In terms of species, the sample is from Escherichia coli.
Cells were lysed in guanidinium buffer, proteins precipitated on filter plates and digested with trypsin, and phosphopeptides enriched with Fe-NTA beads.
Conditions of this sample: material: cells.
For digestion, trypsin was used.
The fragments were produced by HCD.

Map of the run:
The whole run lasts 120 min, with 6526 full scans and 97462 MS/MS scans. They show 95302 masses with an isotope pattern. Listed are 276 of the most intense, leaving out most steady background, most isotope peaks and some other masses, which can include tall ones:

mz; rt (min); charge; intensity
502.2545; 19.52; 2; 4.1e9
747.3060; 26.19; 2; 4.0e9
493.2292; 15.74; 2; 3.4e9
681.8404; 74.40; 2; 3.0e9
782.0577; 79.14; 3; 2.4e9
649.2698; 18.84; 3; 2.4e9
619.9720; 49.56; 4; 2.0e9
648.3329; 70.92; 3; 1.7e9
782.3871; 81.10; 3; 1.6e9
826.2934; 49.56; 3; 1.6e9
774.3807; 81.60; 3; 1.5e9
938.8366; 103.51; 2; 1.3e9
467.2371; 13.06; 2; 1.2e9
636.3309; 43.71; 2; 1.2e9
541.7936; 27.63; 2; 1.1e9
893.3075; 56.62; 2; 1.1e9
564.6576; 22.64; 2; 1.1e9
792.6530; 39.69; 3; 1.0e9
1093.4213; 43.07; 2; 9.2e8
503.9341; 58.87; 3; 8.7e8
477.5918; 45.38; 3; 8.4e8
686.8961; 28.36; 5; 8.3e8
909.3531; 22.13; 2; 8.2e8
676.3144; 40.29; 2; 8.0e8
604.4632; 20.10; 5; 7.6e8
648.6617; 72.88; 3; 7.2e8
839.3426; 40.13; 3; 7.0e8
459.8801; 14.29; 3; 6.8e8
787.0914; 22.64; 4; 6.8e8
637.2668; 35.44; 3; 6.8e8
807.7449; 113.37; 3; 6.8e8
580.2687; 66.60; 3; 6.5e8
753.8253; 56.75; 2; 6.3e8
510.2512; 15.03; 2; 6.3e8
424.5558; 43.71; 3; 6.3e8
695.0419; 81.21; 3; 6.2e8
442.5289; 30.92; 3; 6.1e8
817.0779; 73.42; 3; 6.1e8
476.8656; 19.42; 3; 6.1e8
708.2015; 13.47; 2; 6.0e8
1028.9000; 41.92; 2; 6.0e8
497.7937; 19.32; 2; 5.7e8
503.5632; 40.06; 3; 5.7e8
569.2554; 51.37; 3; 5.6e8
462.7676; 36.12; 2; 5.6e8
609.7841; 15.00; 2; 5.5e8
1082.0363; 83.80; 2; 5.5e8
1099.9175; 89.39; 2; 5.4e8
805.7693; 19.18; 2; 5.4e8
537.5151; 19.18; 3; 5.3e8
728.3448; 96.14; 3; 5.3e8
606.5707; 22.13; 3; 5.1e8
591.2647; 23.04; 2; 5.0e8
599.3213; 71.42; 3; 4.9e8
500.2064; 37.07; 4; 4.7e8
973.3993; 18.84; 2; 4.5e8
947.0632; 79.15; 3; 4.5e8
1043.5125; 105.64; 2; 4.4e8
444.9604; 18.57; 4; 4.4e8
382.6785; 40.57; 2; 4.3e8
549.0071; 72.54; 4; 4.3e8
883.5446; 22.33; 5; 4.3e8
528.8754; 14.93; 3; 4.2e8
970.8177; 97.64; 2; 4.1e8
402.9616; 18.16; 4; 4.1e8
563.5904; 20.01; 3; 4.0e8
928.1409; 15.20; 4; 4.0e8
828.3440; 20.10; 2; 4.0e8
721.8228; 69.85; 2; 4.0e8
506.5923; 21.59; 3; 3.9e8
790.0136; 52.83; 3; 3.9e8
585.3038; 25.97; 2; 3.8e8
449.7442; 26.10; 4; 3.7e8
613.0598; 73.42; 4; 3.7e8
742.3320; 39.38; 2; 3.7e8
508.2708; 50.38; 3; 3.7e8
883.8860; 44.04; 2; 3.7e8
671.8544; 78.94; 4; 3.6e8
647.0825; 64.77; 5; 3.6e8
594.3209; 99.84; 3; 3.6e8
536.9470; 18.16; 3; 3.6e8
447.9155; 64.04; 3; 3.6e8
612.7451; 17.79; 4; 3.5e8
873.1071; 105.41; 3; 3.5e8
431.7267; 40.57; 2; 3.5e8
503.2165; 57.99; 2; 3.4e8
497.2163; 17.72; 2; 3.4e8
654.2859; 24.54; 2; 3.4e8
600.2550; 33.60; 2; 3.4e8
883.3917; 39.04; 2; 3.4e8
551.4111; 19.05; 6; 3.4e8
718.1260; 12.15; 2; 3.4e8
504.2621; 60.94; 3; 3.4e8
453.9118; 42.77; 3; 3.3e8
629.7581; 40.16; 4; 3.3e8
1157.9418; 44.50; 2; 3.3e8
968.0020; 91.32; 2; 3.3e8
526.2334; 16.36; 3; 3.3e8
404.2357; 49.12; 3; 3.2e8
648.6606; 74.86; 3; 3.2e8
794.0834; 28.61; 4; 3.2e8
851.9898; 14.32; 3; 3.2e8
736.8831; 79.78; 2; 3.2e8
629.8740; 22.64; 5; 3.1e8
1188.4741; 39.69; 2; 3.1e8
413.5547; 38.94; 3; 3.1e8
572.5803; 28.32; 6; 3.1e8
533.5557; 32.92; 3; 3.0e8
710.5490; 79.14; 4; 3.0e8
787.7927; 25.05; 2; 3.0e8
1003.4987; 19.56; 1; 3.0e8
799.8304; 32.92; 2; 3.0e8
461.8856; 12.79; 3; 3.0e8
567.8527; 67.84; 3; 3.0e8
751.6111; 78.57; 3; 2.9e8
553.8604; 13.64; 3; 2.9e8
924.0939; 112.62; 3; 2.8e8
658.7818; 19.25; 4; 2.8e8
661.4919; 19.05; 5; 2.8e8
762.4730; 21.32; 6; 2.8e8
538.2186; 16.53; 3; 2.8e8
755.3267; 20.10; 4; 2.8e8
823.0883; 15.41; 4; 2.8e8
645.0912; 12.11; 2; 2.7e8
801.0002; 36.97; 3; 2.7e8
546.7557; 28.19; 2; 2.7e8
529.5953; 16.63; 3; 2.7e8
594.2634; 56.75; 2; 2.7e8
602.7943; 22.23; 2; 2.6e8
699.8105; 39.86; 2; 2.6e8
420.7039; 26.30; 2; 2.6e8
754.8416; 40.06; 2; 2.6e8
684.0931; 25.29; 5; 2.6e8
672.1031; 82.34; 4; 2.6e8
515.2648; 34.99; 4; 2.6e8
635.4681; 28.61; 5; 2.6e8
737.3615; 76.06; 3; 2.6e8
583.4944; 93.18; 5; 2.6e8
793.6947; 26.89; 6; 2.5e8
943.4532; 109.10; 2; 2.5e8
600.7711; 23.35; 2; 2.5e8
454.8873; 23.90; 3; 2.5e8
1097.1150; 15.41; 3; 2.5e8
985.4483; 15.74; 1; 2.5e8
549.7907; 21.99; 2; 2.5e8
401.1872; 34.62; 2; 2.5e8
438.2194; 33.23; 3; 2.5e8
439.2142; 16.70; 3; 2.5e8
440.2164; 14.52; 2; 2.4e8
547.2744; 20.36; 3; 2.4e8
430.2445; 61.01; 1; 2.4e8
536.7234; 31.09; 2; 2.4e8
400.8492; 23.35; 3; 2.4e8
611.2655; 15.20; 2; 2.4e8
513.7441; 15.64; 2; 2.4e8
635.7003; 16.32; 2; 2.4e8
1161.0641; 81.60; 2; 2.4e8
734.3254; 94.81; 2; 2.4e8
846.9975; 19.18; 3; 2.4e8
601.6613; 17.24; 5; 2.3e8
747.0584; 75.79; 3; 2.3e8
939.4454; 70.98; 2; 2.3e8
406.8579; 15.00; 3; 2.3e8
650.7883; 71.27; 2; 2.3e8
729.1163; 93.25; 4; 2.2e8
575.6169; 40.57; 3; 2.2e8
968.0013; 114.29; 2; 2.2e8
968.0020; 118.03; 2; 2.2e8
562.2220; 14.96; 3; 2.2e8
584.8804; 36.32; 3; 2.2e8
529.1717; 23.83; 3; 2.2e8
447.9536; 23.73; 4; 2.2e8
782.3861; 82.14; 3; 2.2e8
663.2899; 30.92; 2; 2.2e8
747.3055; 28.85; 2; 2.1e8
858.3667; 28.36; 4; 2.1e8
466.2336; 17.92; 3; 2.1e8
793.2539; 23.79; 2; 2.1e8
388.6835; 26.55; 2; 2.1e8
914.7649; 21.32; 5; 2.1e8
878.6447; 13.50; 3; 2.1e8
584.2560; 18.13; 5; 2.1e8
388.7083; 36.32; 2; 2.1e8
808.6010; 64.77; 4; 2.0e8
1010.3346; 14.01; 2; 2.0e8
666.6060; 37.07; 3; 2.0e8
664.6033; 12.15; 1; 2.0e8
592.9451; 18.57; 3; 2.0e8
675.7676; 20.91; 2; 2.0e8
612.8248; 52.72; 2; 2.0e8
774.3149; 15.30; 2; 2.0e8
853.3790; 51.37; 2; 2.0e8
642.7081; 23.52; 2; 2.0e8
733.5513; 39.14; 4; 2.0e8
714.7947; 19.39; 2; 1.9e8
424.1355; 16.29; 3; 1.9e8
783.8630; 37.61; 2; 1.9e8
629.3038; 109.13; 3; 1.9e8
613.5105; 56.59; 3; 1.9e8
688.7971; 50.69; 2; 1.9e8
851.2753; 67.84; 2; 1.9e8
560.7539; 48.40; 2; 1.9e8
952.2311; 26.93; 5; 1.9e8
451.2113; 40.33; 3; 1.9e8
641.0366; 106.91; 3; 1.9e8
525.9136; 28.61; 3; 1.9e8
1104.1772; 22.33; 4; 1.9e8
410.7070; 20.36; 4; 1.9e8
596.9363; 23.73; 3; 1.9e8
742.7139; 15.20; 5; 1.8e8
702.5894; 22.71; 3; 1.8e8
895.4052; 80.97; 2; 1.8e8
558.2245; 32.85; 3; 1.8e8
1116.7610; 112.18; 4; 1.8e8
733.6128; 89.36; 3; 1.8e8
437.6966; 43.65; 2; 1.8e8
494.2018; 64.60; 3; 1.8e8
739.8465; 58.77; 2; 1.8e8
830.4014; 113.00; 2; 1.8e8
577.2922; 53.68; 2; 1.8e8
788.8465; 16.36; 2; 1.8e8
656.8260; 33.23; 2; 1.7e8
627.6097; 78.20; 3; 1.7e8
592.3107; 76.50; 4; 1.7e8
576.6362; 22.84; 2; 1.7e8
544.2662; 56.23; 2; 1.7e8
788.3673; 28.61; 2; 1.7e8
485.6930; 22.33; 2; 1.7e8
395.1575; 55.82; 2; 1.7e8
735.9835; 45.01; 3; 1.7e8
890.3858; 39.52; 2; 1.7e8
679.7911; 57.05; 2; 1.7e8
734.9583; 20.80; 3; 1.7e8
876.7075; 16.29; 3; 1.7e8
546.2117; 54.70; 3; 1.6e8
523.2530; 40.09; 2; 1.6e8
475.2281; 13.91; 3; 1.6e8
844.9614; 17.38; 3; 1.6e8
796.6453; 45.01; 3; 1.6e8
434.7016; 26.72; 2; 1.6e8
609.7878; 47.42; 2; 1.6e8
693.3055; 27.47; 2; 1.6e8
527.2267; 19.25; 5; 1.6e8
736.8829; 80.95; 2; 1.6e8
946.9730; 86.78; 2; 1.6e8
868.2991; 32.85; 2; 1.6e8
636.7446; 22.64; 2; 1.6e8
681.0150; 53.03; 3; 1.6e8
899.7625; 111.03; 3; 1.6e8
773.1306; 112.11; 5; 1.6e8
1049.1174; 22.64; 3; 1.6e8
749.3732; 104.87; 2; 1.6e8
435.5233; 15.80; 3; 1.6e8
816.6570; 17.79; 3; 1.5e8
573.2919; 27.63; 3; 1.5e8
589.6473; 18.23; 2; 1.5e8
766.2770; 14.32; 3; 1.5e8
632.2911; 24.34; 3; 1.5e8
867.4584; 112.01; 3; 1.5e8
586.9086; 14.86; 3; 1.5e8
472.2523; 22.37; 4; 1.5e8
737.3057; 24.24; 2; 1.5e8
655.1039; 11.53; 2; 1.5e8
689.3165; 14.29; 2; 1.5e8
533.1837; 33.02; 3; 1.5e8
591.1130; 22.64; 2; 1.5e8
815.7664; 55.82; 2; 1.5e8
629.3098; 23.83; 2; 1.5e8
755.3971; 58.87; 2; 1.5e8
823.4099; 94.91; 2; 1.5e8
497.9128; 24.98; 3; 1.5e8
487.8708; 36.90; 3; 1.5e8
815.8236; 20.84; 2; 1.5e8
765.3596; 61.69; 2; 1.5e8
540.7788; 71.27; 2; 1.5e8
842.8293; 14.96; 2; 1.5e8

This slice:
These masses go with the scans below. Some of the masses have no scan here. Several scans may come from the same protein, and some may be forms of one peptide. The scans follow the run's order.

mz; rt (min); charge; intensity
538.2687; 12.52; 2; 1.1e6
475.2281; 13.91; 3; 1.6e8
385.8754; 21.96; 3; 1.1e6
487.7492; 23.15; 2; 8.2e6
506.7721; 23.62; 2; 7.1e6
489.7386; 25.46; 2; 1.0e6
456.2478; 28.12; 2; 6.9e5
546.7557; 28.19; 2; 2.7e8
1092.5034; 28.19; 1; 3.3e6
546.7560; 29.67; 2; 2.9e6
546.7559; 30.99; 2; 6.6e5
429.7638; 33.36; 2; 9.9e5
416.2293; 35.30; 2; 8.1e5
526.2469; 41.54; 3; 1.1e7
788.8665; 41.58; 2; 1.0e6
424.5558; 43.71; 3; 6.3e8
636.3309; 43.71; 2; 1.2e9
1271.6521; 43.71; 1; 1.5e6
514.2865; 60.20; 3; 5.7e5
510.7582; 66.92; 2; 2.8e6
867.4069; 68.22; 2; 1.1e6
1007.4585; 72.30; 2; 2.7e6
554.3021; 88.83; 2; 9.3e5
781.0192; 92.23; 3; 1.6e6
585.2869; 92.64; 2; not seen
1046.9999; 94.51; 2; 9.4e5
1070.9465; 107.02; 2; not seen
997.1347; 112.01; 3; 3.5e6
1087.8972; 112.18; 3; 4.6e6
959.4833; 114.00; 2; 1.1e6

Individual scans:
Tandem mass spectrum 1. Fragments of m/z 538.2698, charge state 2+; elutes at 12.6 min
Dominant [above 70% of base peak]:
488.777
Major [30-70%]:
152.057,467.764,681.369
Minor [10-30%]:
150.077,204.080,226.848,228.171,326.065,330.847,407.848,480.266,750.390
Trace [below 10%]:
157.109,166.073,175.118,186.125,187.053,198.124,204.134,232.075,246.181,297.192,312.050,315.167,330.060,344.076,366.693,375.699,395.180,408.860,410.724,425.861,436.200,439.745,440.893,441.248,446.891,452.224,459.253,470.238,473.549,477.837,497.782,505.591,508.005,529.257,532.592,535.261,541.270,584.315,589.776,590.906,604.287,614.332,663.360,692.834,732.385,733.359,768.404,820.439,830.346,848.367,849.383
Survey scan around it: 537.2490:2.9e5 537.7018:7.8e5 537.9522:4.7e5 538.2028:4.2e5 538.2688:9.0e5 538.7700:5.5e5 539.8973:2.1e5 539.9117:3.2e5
Peptide candidates: no reliable match

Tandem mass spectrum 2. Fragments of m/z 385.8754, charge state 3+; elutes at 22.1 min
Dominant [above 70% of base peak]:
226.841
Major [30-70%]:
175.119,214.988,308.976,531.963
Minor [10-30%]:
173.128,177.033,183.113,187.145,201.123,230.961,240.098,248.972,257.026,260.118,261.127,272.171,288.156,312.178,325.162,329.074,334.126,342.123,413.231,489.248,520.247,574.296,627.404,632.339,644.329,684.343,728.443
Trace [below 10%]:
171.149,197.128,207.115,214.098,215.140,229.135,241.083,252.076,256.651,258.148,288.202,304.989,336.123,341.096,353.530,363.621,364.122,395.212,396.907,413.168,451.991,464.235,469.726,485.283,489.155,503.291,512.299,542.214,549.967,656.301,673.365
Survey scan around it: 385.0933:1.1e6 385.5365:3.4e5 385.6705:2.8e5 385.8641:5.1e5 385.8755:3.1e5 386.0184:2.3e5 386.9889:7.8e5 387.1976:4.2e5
Peptide candidates:
* KETLGDVTHR, 0.99
Source protein: Signal peptidase I (lepB, P00803)
Fragment annotation:
y1	175.119
y3	413.231
y2	312.178
y6	684.343
b6	644.329
y4	512.299
y3-H2O	395.212
y4^2+	256.651
y3^2+	207.115
b2	258.148

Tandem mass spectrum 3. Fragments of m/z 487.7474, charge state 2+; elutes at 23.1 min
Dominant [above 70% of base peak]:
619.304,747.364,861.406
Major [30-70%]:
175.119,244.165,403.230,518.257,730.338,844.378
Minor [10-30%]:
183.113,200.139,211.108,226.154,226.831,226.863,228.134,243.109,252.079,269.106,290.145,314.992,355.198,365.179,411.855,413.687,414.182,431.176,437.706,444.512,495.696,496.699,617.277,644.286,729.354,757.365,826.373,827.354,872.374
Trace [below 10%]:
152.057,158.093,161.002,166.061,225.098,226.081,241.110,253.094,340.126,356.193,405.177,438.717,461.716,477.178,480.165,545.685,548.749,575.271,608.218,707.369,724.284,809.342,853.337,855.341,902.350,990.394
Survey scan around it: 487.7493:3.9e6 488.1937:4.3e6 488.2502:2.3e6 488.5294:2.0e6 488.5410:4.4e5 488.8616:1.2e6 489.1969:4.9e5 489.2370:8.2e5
Peptide candidates:
* INQTDIDR, 0.99
Source protein: PTS system trehalose-specific EIIBC component (treB, P36672)
Fragment annotation:
y5	619.304
y7	861.406
y6	747.364
y4	518.257
y1	175.119
y3	403.230
y6-NH3	730.338
y7-NH3	844.378
b2	228.134
y2	290.145
b2-NH3	211.108
y6-H2O	729.354
y6-H2O^2+	365.179
internal NQ	243.109
a2	200.139
b3	356.193
y1-NH3	158.093

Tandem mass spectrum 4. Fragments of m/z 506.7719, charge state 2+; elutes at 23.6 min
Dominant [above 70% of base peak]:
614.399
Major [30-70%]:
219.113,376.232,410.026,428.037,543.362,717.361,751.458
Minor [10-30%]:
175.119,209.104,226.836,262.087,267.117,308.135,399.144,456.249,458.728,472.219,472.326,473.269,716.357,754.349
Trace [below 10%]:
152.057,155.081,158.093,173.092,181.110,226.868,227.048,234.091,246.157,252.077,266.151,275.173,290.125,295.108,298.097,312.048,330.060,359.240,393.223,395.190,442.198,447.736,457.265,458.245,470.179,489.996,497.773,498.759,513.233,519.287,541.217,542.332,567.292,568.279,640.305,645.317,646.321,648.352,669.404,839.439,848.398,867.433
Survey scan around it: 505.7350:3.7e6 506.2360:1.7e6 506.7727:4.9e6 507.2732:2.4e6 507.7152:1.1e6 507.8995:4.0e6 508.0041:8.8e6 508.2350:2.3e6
Peptide candidates:
* TC[+57.0215]HAAIIAR, 0.99
Source protein: Phosphoenolpyruvate synthase (ppsA, P23538)
Fragment annotation:
y6	614.399
y7	751.458
y5	543.362
y7^2+	376.232
y1	175.119
b3	399.144
internal HA	209.104
y8^2+	456.249
y4	472.326
b2	262.087
y3	359.240
internal C[+57.0215]H	298.097
b5	541.217
internal HA-CO	181.110
b4	470.179
a2	234.091
p-H2O^2+	497.773
y8-NH3^2+	447.736
y1-NH3	158.093
y2	246.157
internal HAAI	393.223
Likely co-fragmented peptide: YMAGDPTAGK (2+, m/z 505.74): y3 275.173, y5 473.269, y7 645.317, y8 716.357

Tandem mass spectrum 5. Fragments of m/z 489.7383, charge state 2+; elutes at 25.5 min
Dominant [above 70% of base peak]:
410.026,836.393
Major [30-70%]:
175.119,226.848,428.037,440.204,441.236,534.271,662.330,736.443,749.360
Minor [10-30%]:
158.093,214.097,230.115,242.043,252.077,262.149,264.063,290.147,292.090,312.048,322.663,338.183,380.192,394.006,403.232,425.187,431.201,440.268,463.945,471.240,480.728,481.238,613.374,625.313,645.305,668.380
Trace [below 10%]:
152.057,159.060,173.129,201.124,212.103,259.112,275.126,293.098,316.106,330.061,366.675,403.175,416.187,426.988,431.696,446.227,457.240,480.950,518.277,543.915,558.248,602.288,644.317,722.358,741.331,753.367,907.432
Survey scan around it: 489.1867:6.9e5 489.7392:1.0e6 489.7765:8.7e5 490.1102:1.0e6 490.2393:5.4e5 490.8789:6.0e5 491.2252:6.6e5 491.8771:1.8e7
Peptide candidates:
* AASSQMLDR, 0.99
Source protein: Respiratory nitrate reductase 1 gamma chain (narI, P11350)
Fragment annotation:
y7	836.393
y1	175.119
y4	534.271
y6	749.360
y5	662.330
y3	403.232
y5-NH3	645.305
b3	230.115
y2	290.147
p-H2O^2+	480.728
y1-NH3	158.093
y5-H2O^2+	322.663
b3-H2O	212.103
y5-H2O	644.317
y8	907.432
y6-NH3^2+	366.675

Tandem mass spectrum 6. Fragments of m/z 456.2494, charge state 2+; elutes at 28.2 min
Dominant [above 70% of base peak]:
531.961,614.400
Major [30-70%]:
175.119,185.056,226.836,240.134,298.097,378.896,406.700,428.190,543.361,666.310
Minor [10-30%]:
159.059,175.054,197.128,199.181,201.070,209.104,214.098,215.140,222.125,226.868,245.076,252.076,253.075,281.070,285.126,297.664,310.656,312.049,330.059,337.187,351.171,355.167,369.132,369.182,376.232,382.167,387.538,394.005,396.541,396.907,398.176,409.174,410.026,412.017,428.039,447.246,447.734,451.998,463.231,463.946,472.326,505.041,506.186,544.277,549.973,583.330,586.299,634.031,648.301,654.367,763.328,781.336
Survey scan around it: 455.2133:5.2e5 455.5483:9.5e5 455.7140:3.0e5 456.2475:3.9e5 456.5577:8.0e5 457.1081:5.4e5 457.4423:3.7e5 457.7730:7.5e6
Compared with scan 4, this peptide measures about 101.05 Da lighter. Shared peaks include scan 4's y1, y4, y5, y6 and y7^2+. Moved by the same mass: that scan's b3 to 298.097 (b2 here), b4 to 369.132 (b3 here).
Peptide candidates:
* C[+57.0215]HAAIIAR, 0.99
Source protein: Phosphoenolpyruvate synthase (ppsA, P23538)
Fragment annotation:
y6	614.400
b2	298.097
y5	543.361
y1	175.119
y7^2+	376.232
p-NH3^2+	447.734
y4	472.326
b3	369.132
p-H2O^2+	447.246

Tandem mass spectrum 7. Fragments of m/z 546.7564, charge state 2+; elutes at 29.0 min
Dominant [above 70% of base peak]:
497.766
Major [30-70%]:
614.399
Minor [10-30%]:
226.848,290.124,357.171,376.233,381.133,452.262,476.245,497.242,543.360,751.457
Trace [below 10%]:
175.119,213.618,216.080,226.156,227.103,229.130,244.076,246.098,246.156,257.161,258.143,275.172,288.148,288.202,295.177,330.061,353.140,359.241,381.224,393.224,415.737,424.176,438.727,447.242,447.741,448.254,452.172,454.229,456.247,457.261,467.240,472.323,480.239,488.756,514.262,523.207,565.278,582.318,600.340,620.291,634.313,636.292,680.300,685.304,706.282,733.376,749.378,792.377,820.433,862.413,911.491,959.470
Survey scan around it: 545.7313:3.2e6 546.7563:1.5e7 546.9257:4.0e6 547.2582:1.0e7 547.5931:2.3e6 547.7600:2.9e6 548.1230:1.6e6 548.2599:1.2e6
Compared with scan 4, this peptide measures about 79.97 Da heavier. The peaks in common include that scan's y2, y3, y4, y5, y6, y7, y7^2+ and y8^2+.
Peptide candidates:
* T[+79.9663]C[+57.0215]HAAIIAR, 0.99
Source protein: Phosphoenolpyruvate synthase (ppsA, P23538)
Fragment annotation:
p-H3PO4^2+	497.766
y6	614.399
y5	543.360
y7^2+	376.233
y7	751.457
b3-H3PO4	381.133
y1	175.119
b4-H3PO4	452.172
y8^2+	456.247
y4	472.323
b6-H3PO4	636.292
y8	911.491
b5-H3PO4	523.207
y3	359.241
b2-H3PO4	244.076
y2-NH3	229.130
b7-H3PO4	749.378
b7^2+	424.176
internal HAAI	393.224
y2	246.156

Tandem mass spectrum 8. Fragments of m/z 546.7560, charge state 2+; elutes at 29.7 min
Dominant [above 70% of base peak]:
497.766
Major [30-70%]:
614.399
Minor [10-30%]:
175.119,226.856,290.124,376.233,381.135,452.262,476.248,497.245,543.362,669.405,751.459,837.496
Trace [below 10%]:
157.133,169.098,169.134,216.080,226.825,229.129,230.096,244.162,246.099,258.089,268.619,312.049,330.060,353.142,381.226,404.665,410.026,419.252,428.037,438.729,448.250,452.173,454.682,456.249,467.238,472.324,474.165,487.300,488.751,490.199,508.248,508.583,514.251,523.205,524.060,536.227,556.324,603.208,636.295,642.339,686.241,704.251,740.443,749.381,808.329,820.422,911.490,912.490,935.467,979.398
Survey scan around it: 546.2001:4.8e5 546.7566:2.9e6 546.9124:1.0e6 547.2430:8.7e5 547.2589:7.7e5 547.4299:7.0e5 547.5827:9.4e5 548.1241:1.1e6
The same precursor as scan 7. Recurring here: scan 7's y1, y4, y5, y6, y7, y7^2+, y8 and y8^2+.
Peptide candidates:
* T[+79.9663]C[+57.0215]HAAIIAR, 0.99
Source protein: Phosphoenolpyruvate synthase (ppsA, P23538)
Fragment annotation:
p-H3PO4^2+	497.766
y6	614.399
y1	175.119
y5	543.362
y7	751.459
y7^2+	376.233
b3-H3PO4	381.135
b4-H3PO4	452.173
y4	472.324
b6-H3PO4	636.295
b5-H3PO4	523.205
y8^2+	456.249
y8 13C	912.490
y2-NH3	229.129
b8-H3PO4	820.422
y8	911.490
b7-H3PO4	749.381

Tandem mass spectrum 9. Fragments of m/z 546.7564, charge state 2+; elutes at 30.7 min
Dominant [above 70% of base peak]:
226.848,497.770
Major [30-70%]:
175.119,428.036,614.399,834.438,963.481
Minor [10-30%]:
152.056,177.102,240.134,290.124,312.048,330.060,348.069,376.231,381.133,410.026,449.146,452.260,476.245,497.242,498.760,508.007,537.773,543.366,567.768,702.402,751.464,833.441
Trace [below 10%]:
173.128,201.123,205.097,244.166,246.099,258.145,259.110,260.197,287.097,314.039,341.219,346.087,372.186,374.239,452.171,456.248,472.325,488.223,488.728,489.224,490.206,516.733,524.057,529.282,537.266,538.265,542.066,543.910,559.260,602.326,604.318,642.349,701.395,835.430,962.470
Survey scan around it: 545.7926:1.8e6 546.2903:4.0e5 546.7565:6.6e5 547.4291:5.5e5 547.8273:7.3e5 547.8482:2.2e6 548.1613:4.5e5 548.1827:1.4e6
The same precursor as scan 7, but 2 min later. Shared peaks include scan 7's y1, y4, y5, y6, y7, y7^2+ and y8^2+.
Peptide candidates:
* T[+79.9663]C[+57.0215]HAAIIAR, 0.98
Source protein: Phosphoenolpyruvate synthase (ppsA, P23538)
Fragment annotation:
p-H3PO4^2+	497.770
y6	614.399
y1	175.119
y5	543.366
y7^2+	376.231
y7	751.464
b3-H3PO4	381.133
y4	472.325
y8^2+	456.248
b4-H3PO4	452.171

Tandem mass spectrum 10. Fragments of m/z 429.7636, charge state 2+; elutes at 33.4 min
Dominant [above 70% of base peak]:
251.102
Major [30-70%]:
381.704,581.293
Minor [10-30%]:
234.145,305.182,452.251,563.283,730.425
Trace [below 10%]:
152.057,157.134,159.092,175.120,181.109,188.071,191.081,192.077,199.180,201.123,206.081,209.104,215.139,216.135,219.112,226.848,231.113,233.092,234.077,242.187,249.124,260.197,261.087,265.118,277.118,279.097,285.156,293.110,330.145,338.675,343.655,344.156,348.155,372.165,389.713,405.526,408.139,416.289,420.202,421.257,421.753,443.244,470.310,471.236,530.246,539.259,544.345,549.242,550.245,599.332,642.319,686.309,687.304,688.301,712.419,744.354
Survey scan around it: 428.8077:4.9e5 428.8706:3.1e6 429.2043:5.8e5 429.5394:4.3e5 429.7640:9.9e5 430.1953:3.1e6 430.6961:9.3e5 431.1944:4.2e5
Peptide candidates:
* KWQGVIK, 0.90
Source protein: Ribosome maturation factor RimP (rimP, P0A8B0)
Fragment annotation:
y6	730.425
p-NH3^2+	421.257
b5	599.332
y5	544.345
y2	260.197
y4	416.289
imm(W)	159.092
b6	712.419
b3	443.244
y2-H2O	242.187
Likely co-fragmented peptide: DYEFASK (2+, m/z 430.20): y2 234.145, b2 279.097, y3 305.182, b3 408.139, y4 452.251, y5 581.293, y6 744.354

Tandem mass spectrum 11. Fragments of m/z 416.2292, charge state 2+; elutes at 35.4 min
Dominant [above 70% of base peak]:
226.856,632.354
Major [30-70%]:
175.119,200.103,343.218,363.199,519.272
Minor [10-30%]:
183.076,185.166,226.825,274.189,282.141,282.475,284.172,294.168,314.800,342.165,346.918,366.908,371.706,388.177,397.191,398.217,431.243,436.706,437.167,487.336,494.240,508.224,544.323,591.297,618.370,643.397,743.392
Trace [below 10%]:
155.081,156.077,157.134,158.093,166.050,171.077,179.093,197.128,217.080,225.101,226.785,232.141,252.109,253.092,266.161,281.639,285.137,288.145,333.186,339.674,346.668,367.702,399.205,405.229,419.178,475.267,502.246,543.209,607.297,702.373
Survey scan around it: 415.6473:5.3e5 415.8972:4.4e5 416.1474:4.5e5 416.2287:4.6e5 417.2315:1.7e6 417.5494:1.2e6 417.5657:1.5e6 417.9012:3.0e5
Peptide candidates:
* AQLNMVR, 0.99
Source protein: Probable GTP-binding protein EngB (engB, P0A6P7)
Fragment annotation:
y5	632.354
y1	175.119
y4	519.272
b2	200.103
b2-NH3	183.076
y6-NH3	743.392
y2	274.189
y1-NH3	158.093
y3	405.229
y4-NH3	502.246

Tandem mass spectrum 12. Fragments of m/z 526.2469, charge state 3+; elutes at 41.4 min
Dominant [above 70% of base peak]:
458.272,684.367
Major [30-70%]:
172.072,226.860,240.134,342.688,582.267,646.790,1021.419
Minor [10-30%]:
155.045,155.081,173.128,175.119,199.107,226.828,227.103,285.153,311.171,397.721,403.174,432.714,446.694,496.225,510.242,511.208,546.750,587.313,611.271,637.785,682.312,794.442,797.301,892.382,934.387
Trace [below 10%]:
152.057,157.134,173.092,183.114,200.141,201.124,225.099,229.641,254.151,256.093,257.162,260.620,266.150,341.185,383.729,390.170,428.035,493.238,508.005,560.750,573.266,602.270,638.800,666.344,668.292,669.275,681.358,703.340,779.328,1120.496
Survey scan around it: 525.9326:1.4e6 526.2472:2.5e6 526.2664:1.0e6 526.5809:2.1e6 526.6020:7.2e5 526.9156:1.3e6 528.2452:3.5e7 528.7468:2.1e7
Peptide candidates:
* GNIATVSHC[+305.0682]ITR, 0.85
Source protein: PTS system trehalose-specific EIIBC component (treB, P36672)
Fragment annotation:
b2	172.072
y9^2+	646.790
y6	1021.419
y8^2+	611.271
y9-H2O^2+	637.785
y1	175.119
b2-NH3	155.045
y6^2+	511.208
y5	934.387
b3	285.153
y7^2+	560.750
a3	257.162
y10^2+	703.340
y7	1120.496
y8-H2O^2+	602.270

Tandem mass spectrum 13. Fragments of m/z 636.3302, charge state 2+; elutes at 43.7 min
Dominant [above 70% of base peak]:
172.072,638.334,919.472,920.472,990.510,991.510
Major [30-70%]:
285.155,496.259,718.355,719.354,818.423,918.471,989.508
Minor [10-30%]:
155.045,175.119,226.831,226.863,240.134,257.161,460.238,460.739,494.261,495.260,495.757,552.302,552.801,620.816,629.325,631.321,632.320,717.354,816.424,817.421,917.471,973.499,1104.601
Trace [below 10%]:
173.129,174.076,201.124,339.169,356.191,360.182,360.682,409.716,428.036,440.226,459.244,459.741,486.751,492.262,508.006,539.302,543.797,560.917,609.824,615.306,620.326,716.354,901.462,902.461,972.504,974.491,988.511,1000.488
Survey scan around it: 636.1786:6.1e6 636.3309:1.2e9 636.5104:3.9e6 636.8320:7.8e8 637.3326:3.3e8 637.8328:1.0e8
Compared with scan 12, this peptide measures about 305.07 Da lighter. Shared peaks include that scan's b2, b3 and y1. Moved by the same mass, divided by the ion's charge: scan 12's y5 to 629.325, y6 to 716.354, y9^2+ to 494.261.
Peptide candidates:
* GNIATVSHCITR, 0.99
Source protein: PTS system trehalose-specific EIIBC component (treB, P36672)
Fragment annotation:
b2	172.072
b3	285.155
y5	629.325
b2-NH3	155.045
a3	257.161
y1	175.119
y9^2+	494.261
y6	716.354
b4	356.191
b4-NH3	339.169
y4	492.262

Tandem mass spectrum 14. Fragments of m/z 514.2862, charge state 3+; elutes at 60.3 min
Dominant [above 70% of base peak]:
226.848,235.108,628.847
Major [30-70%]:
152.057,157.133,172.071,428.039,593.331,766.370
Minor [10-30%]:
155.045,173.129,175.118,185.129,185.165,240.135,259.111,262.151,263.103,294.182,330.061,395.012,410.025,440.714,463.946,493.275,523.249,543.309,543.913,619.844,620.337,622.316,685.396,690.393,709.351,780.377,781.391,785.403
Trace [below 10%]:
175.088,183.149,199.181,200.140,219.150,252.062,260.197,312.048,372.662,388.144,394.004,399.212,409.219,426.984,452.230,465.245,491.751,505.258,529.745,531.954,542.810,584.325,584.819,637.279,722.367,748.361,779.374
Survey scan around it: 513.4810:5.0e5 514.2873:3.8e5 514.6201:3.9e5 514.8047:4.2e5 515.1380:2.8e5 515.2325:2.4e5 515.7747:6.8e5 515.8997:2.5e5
Relative to scan 13, the neutral mass is about 269.19 Da heavier. Recurring here: that scan's b2 and y1. Shifted by that mass, divided by the ion's charge: scan 13's y9^2+ to 628.847 (y11^2+ here).
Peptide candidates:
* GNIATVSHCITRLR, 0.90
Source protein: PTS system trehalose-specific EIIBC component (treB, P36672)
Fragment annotation:
y11^2+	628.847
y10^2+	593.331
b2	172.071
y1	175.118
y12^2+	685.396
y8^2+	493.275
y11-NH3^2+	620.337
y11-H2O^2+	619.844
b2-NH3	155.045
y9^2+	542.810
y10-H2O^2+	584.325
y10-NH3^2+	584.819

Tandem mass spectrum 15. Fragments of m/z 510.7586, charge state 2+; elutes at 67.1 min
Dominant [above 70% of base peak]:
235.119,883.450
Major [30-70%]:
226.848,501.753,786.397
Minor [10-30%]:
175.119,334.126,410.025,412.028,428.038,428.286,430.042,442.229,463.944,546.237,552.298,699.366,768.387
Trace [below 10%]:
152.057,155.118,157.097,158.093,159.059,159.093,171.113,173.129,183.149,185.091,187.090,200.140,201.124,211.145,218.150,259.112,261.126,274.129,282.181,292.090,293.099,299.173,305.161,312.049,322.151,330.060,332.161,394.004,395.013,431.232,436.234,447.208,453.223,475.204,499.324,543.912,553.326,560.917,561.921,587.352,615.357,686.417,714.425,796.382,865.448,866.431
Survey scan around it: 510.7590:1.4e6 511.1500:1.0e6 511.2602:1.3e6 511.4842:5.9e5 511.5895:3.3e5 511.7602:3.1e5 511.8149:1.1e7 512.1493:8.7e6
Peptide candidates:
* HPSFVMFR, 0.99
Fragment annotation:
y7	883.450
b2	235.119
y6	786.397
p-H2O^2+	501.753
y5	699.366
y6-H2O	768.387
y1	175.119
y7^2+	442.229
y4	552.298
y7-H2O	865.448
internal PS	185.091
internal PS-CO	157.097
y3	453.223
y7-NH3	866.431
y2-NH3	305.161
internal PSFV	431.232
internal PSF	332.161
y1-NH3	158.093
b3	322.151

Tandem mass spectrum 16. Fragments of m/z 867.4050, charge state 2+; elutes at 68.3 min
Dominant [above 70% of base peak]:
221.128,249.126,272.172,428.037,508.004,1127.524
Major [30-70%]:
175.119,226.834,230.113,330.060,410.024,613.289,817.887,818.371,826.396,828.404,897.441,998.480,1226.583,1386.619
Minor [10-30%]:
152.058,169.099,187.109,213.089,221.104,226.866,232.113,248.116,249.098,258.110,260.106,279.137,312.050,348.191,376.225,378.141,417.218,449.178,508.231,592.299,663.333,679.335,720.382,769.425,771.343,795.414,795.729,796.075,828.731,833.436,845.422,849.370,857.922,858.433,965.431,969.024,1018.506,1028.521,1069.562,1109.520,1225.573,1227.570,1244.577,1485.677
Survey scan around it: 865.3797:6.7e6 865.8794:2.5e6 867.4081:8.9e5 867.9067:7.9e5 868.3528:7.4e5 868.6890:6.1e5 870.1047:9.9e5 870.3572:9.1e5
Peptide candidates:
* TFVC[+57.0215]VETAYASETQK, 0.99
Source protein: Putative glucose-6-phosphate 1-epimerase (yeaD, P39173)
Fragment annotation:
y10	1127.524
b2	249.126
a2	221.128
y11	1226.583
y12	1386.619
y9	998.480
y7	826.396
y8	897.441
y6	663.333
y5	592.299
y10-H2O	1109.520
b3	348.191
y13	1485.677
b4	508.231
y3	376.225

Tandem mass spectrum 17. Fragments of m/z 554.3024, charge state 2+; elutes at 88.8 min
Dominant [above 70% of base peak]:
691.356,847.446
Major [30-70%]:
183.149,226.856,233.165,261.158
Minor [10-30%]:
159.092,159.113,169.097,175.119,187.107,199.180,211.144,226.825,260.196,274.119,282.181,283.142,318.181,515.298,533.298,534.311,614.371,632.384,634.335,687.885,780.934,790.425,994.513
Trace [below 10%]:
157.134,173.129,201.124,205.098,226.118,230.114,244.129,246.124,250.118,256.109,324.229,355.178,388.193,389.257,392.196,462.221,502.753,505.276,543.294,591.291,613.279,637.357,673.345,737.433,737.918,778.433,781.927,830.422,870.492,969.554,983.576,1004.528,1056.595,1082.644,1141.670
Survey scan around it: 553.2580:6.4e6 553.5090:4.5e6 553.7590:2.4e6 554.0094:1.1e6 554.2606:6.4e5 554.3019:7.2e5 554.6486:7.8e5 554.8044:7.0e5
Peptide candidates:
* LFGVGTGMGLR, 0.99
Source protein: Histidine-binding periplasmic protein (hisJ, P0AEU2)
Fragment annotation:
y9	847.446
y7	691.356
a2	233.165
b2	261.158
b3	318.181
y10	994.513
y8	790.425
y1	175.119
y6	634.335
y7-H2O	673.345
y9-NH3	830.422

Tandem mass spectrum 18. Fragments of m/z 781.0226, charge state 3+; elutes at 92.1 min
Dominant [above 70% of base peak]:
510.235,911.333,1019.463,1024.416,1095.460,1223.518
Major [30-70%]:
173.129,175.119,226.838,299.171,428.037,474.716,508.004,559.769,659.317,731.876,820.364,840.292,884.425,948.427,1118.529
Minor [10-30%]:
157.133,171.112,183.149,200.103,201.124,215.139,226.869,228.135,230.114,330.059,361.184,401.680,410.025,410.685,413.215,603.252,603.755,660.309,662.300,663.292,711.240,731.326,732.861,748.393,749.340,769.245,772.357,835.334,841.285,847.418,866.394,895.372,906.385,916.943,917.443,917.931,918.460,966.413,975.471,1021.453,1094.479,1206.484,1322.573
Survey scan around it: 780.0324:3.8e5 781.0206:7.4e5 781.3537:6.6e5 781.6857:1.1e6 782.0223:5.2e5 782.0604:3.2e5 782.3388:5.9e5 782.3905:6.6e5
Peptide candidates:
* LPSC[+57.0215]GFSAQAVQALAAC[+305.0682]GER, 0.80
Source protein: Glutaredoxin 4 (grxD, P0AC71), if the peptide is right
Fragment annotation:
b10	1019.463
y6	911.333
y8	1095.460
y9	1223.518
y7	1024.416
b9	948.427
y5	840.292
b11	1118.529
b8	820.364
y1	175.119
internal QAV	299.171
y9-NH3	1206.484
internal AV	171.112
b7	749.340
internal VQ	228.135
internal AQ	200.103
y9-NH3^2+	603.755
b6	662.300
y4	769.245
y3	361.184
a2	183.149
b7-H2O	731.326
y10	1322.573
y9-H2O^2+	603.252

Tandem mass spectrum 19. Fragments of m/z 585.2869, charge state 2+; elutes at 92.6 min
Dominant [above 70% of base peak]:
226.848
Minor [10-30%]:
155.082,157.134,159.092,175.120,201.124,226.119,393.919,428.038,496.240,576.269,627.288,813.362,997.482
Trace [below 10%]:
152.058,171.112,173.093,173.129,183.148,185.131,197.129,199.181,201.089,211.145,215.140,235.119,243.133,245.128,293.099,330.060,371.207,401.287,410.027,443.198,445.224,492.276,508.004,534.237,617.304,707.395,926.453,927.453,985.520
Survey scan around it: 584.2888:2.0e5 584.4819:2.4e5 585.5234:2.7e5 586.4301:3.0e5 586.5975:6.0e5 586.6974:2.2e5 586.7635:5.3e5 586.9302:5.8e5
Peptide candidates:
* ATAIWMSFDK, 0.99
Source protein: Signal peptidase I (lepB, P00803)
Fragment annotation:
b3-H2O	226.119
y6	813.362
imm(W)	159.092
y8	997.482
y5	627.288
y4	496.240
b2-H2O	155.082
b2	173.093
y7 13C	927.453
y7	926.453
internal AIW	371.207

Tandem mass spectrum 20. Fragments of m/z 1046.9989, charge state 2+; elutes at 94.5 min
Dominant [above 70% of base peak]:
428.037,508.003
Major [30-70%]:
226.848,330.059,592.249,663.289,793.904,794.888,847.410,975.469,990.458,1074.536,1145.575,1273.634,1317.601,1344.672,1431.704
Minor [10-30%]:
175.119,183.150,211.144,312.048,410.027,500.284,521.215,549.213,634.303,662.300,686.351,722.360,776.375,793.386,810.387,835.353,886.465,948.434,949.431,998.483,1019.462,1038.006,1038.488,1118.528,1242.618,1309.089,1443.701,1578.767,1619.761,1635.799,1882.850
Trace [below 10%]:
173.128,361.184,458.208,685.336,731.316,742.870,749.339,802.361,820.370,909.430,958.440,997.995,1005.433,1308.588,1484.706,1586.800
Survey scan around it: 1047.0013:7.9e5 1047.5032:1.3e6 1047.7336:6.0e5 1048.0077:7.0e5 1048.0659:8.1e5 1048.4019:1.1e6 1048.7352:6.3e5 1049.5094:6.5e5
Peptide candidates:
* LPSC[+57.0215]GFSAQAVQALAAC[+57.0215]GER, 0.99
Source protein: Glutaredoxin 4 (grxD, P0AC71)
Fragment annotation:
y14	1431.704
y9	975.469
y11	1145.575
y6	663.289
y8	847.410
y10	1074.536
y12	1273.634
y13	1344.672
y19^2+	990.458
y5	592.249
y4	521.215
y1	175.119
y7	776.375
p-NH3^2+	1038.488
y18	1882.850
y16	1635.799
a2	183.150
internal PSC[+57.0215]GF	549.213
a6	634.303
b6	662.300
b10	1019.462
b11	1118.528
b9 13C	949.431
b9	948.434
y15	1578.767
b2	211.144
p-H2O^2+	1038.006
b7	749.339
b7-H2O	731.316
b8	820.370
y3	361.184
y9-NH3	958.440
b8-H2O	802.361
b4	458.208

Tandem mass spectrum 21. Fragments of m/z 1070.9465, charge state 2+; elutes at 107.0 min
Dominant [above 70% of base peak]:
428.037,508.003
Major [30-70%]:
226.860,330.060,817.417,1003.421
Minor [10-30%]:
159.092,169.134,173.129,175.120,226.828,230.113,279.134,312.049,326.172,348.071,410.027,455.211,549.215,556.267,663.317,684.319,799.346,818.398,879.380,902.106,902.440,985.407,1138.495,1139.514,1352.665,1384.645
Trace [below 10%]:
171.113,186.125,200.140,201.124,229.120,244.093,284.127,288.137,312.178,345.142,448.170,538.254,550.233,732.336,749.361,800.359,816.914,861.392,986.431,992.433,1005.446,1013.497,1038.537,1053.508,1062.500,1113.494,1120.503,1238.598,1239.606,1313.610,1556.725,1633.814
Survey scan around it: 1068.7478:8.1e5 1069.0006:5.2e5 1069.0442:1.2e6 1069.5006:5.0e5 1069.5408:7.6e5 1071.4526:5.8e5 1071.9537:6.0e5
Peptide candidates:
* LDTWFSEMQPVEETQDGE, 0.90
Source protein: Probable GTP-binding protein EngB (engB, P0A6P7)
Fragment annotation:
y9	1003.421
imm(W)	159.092
y5	549.215
y9-H2O	985.407
b5	663.317
b9	1138.495
a2	201.124
b7-H2O	861.392
b2	229.120
y4	448.170
b8-H2O	992.433
b6-H2O	732.336

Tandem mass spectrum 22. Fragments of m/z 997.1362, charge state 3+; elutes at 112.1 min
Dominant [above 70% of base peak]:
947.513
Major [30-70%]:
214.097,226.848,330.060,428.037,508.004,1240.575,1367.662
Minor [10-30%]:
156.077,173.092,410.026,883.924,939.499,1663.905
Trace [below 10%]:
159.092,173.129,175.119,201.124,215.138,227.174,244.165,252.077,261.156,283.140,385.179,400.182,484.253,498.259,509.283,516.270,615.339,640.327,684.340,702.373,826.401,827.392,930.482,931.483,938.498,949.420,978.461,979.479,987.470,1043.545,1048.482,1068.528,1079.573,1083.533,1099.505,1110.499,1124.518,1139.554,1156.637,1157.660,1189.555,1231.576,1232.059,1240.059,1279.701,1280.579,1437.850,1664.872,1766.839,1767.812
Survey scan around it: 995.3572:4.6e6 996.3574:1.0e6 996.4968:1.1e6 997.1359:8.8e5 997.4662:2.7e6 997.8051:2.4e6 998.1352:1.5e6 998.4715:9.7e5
Peptide candidates:
* TALTELYGMENPSSQPMAELWMGAHPK, 0.90
Source protein: Mannose-6-phosphate isomerase (manA, P00946)
Fragment annotation:
y12	1367.662
y16^2+	883.924
y8	939.499
b2	173.092
y20^2+	1099.505
y7	826.401
y2	244.165
y10	1139.554
y6	640.327
b5-H2O	498.259
imm(W)	159.092
y9	1068.528
y16	1766.839
y5	509.283
b5	516.270
y12^2+	684.340
internal PSSQ	400.182

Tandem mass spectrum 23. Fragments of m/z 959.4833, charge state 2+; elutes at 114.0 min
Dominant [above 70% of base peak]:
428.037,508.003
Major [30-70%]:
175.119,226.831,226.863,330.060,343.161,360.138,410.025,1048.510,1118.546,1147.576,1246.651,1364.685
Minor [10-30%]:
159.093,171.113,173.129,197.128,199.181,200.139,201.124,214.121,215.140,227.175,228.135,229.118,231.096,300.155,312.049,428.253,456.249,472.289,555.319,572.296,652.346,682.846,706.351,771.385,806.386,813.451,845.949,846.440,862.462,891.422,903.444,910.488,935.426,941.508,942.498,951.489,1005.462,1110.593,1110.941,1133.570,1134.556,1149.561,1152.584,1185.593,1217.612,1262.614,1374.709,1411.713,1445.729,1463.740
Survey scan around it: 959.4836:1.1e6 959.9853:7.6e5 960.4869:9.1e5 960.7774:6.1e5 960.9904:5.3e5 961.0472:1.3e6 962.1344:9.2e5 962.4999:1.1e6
Peptide candidates:
* TEEIAQVVIETAQEAMR, 0.99
Fragment annotation:
y10	1147.576
y1	175.119
y9	1048.510
b3	360.138
y11	1246.651
y8	935.426
y12	1374.709
y13	1445.729
b2	231.096
y7	806.386
b7	771.385

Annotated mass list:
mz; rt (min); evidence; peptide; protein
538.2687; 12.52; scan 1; unassigned; -
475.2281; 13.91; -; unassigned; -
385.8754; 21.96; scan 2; KETLGDVTHR; lepB
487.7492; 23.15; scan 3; INQTDIDR; treB
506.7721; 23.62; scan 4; TC[+57.0215]HAAIIAR; ppsA
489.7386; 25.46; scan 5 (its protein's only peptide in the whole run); AASSQMLDR; narI (rests on one peptide)
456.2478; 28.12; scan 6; C[+57.0215]HAAIIAR; ppsA
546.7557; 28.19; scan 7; T[+79.9663]C[+57.0215]HAAIIAR; ppsA
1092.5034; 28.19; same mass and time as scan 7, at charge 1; T[+79.9663]C[+57.0215]HAAIIAR; ppsA
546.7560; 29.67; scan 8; T[+79.9663]C[+57.0215]HAAIIAR; ppsA
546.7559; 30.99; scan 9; T[+79.9663]C[+57.0215]HAAIIAR; ppsA
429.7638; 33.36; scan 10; KWQGVIK; rimP
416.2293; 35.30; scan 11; AQLNMVR; engB
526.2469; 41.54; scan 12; GNIATVSHC[+305.0682]ITR; treB
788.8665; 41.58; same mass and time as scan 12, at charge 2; GNIATVSHC[+305.0682]ITR; treB
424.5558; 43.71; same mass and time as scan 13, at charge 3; GNIATVSHCITR; treB
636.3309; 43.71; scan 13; GNIATVSHCITR; treB
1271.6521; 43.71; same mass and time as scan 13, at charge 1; GNIATVSHCITR; treB
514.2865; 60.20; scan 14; GNIATVSHCITRLR; treB
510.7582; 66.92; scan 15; HPSFVMFR; -
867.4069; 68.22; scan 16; TFVC[+57.0215]VETAYASETQK; yeaD
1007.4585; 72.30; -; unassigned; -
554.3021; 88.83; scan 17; LFGVGTGMGLR; hisJ
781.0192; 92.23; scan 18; LPSC[+57.0215]GFSAQAVQALAAC[+305.0682]GER (uncertain); grxD, if the peptide is right
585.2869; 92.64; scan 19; ATAIWMSFDK; lepB
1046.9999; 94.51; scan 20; LPSC[+57.0215]GFSAQAVQALAAC[+57.0215]GER; grxD
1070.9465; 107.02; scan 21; LDTWFSEMQPVEETQDGE; engB
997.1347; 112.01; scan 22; TALTELYGMENPSSQPMAELWMGAHPK; manA
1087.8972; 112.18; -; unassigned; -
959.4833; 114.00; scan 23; TEEIAQVVIETAQEAMR; -

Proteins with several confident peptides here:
- Scans 2 and 19: 2 peptides of Signal peptidase I (lepB, P00803). These scans cover residues 228-237 and 297-306 of its 324 residues.
- Scans 3, 12, 13 and 14: 3 peptides of PTS system trehalose-specific EIIBC component (treB, P36672). These scans cover residues 5-12 and 21-34 of its 473 residues.
- Scans 4, 6, 7, 8 and 9: 2 peptides of Phosphoenolpyruvate synthase (ppsA, P23538). These scans cover residues 419-427 of its 792 residues.
- Scans 11 and 21: 2 peptides of Probable GTP-binding protein EngB (engB, P0A6P7). These scans cover residues 157-163 and 193-210 of its 210 residues.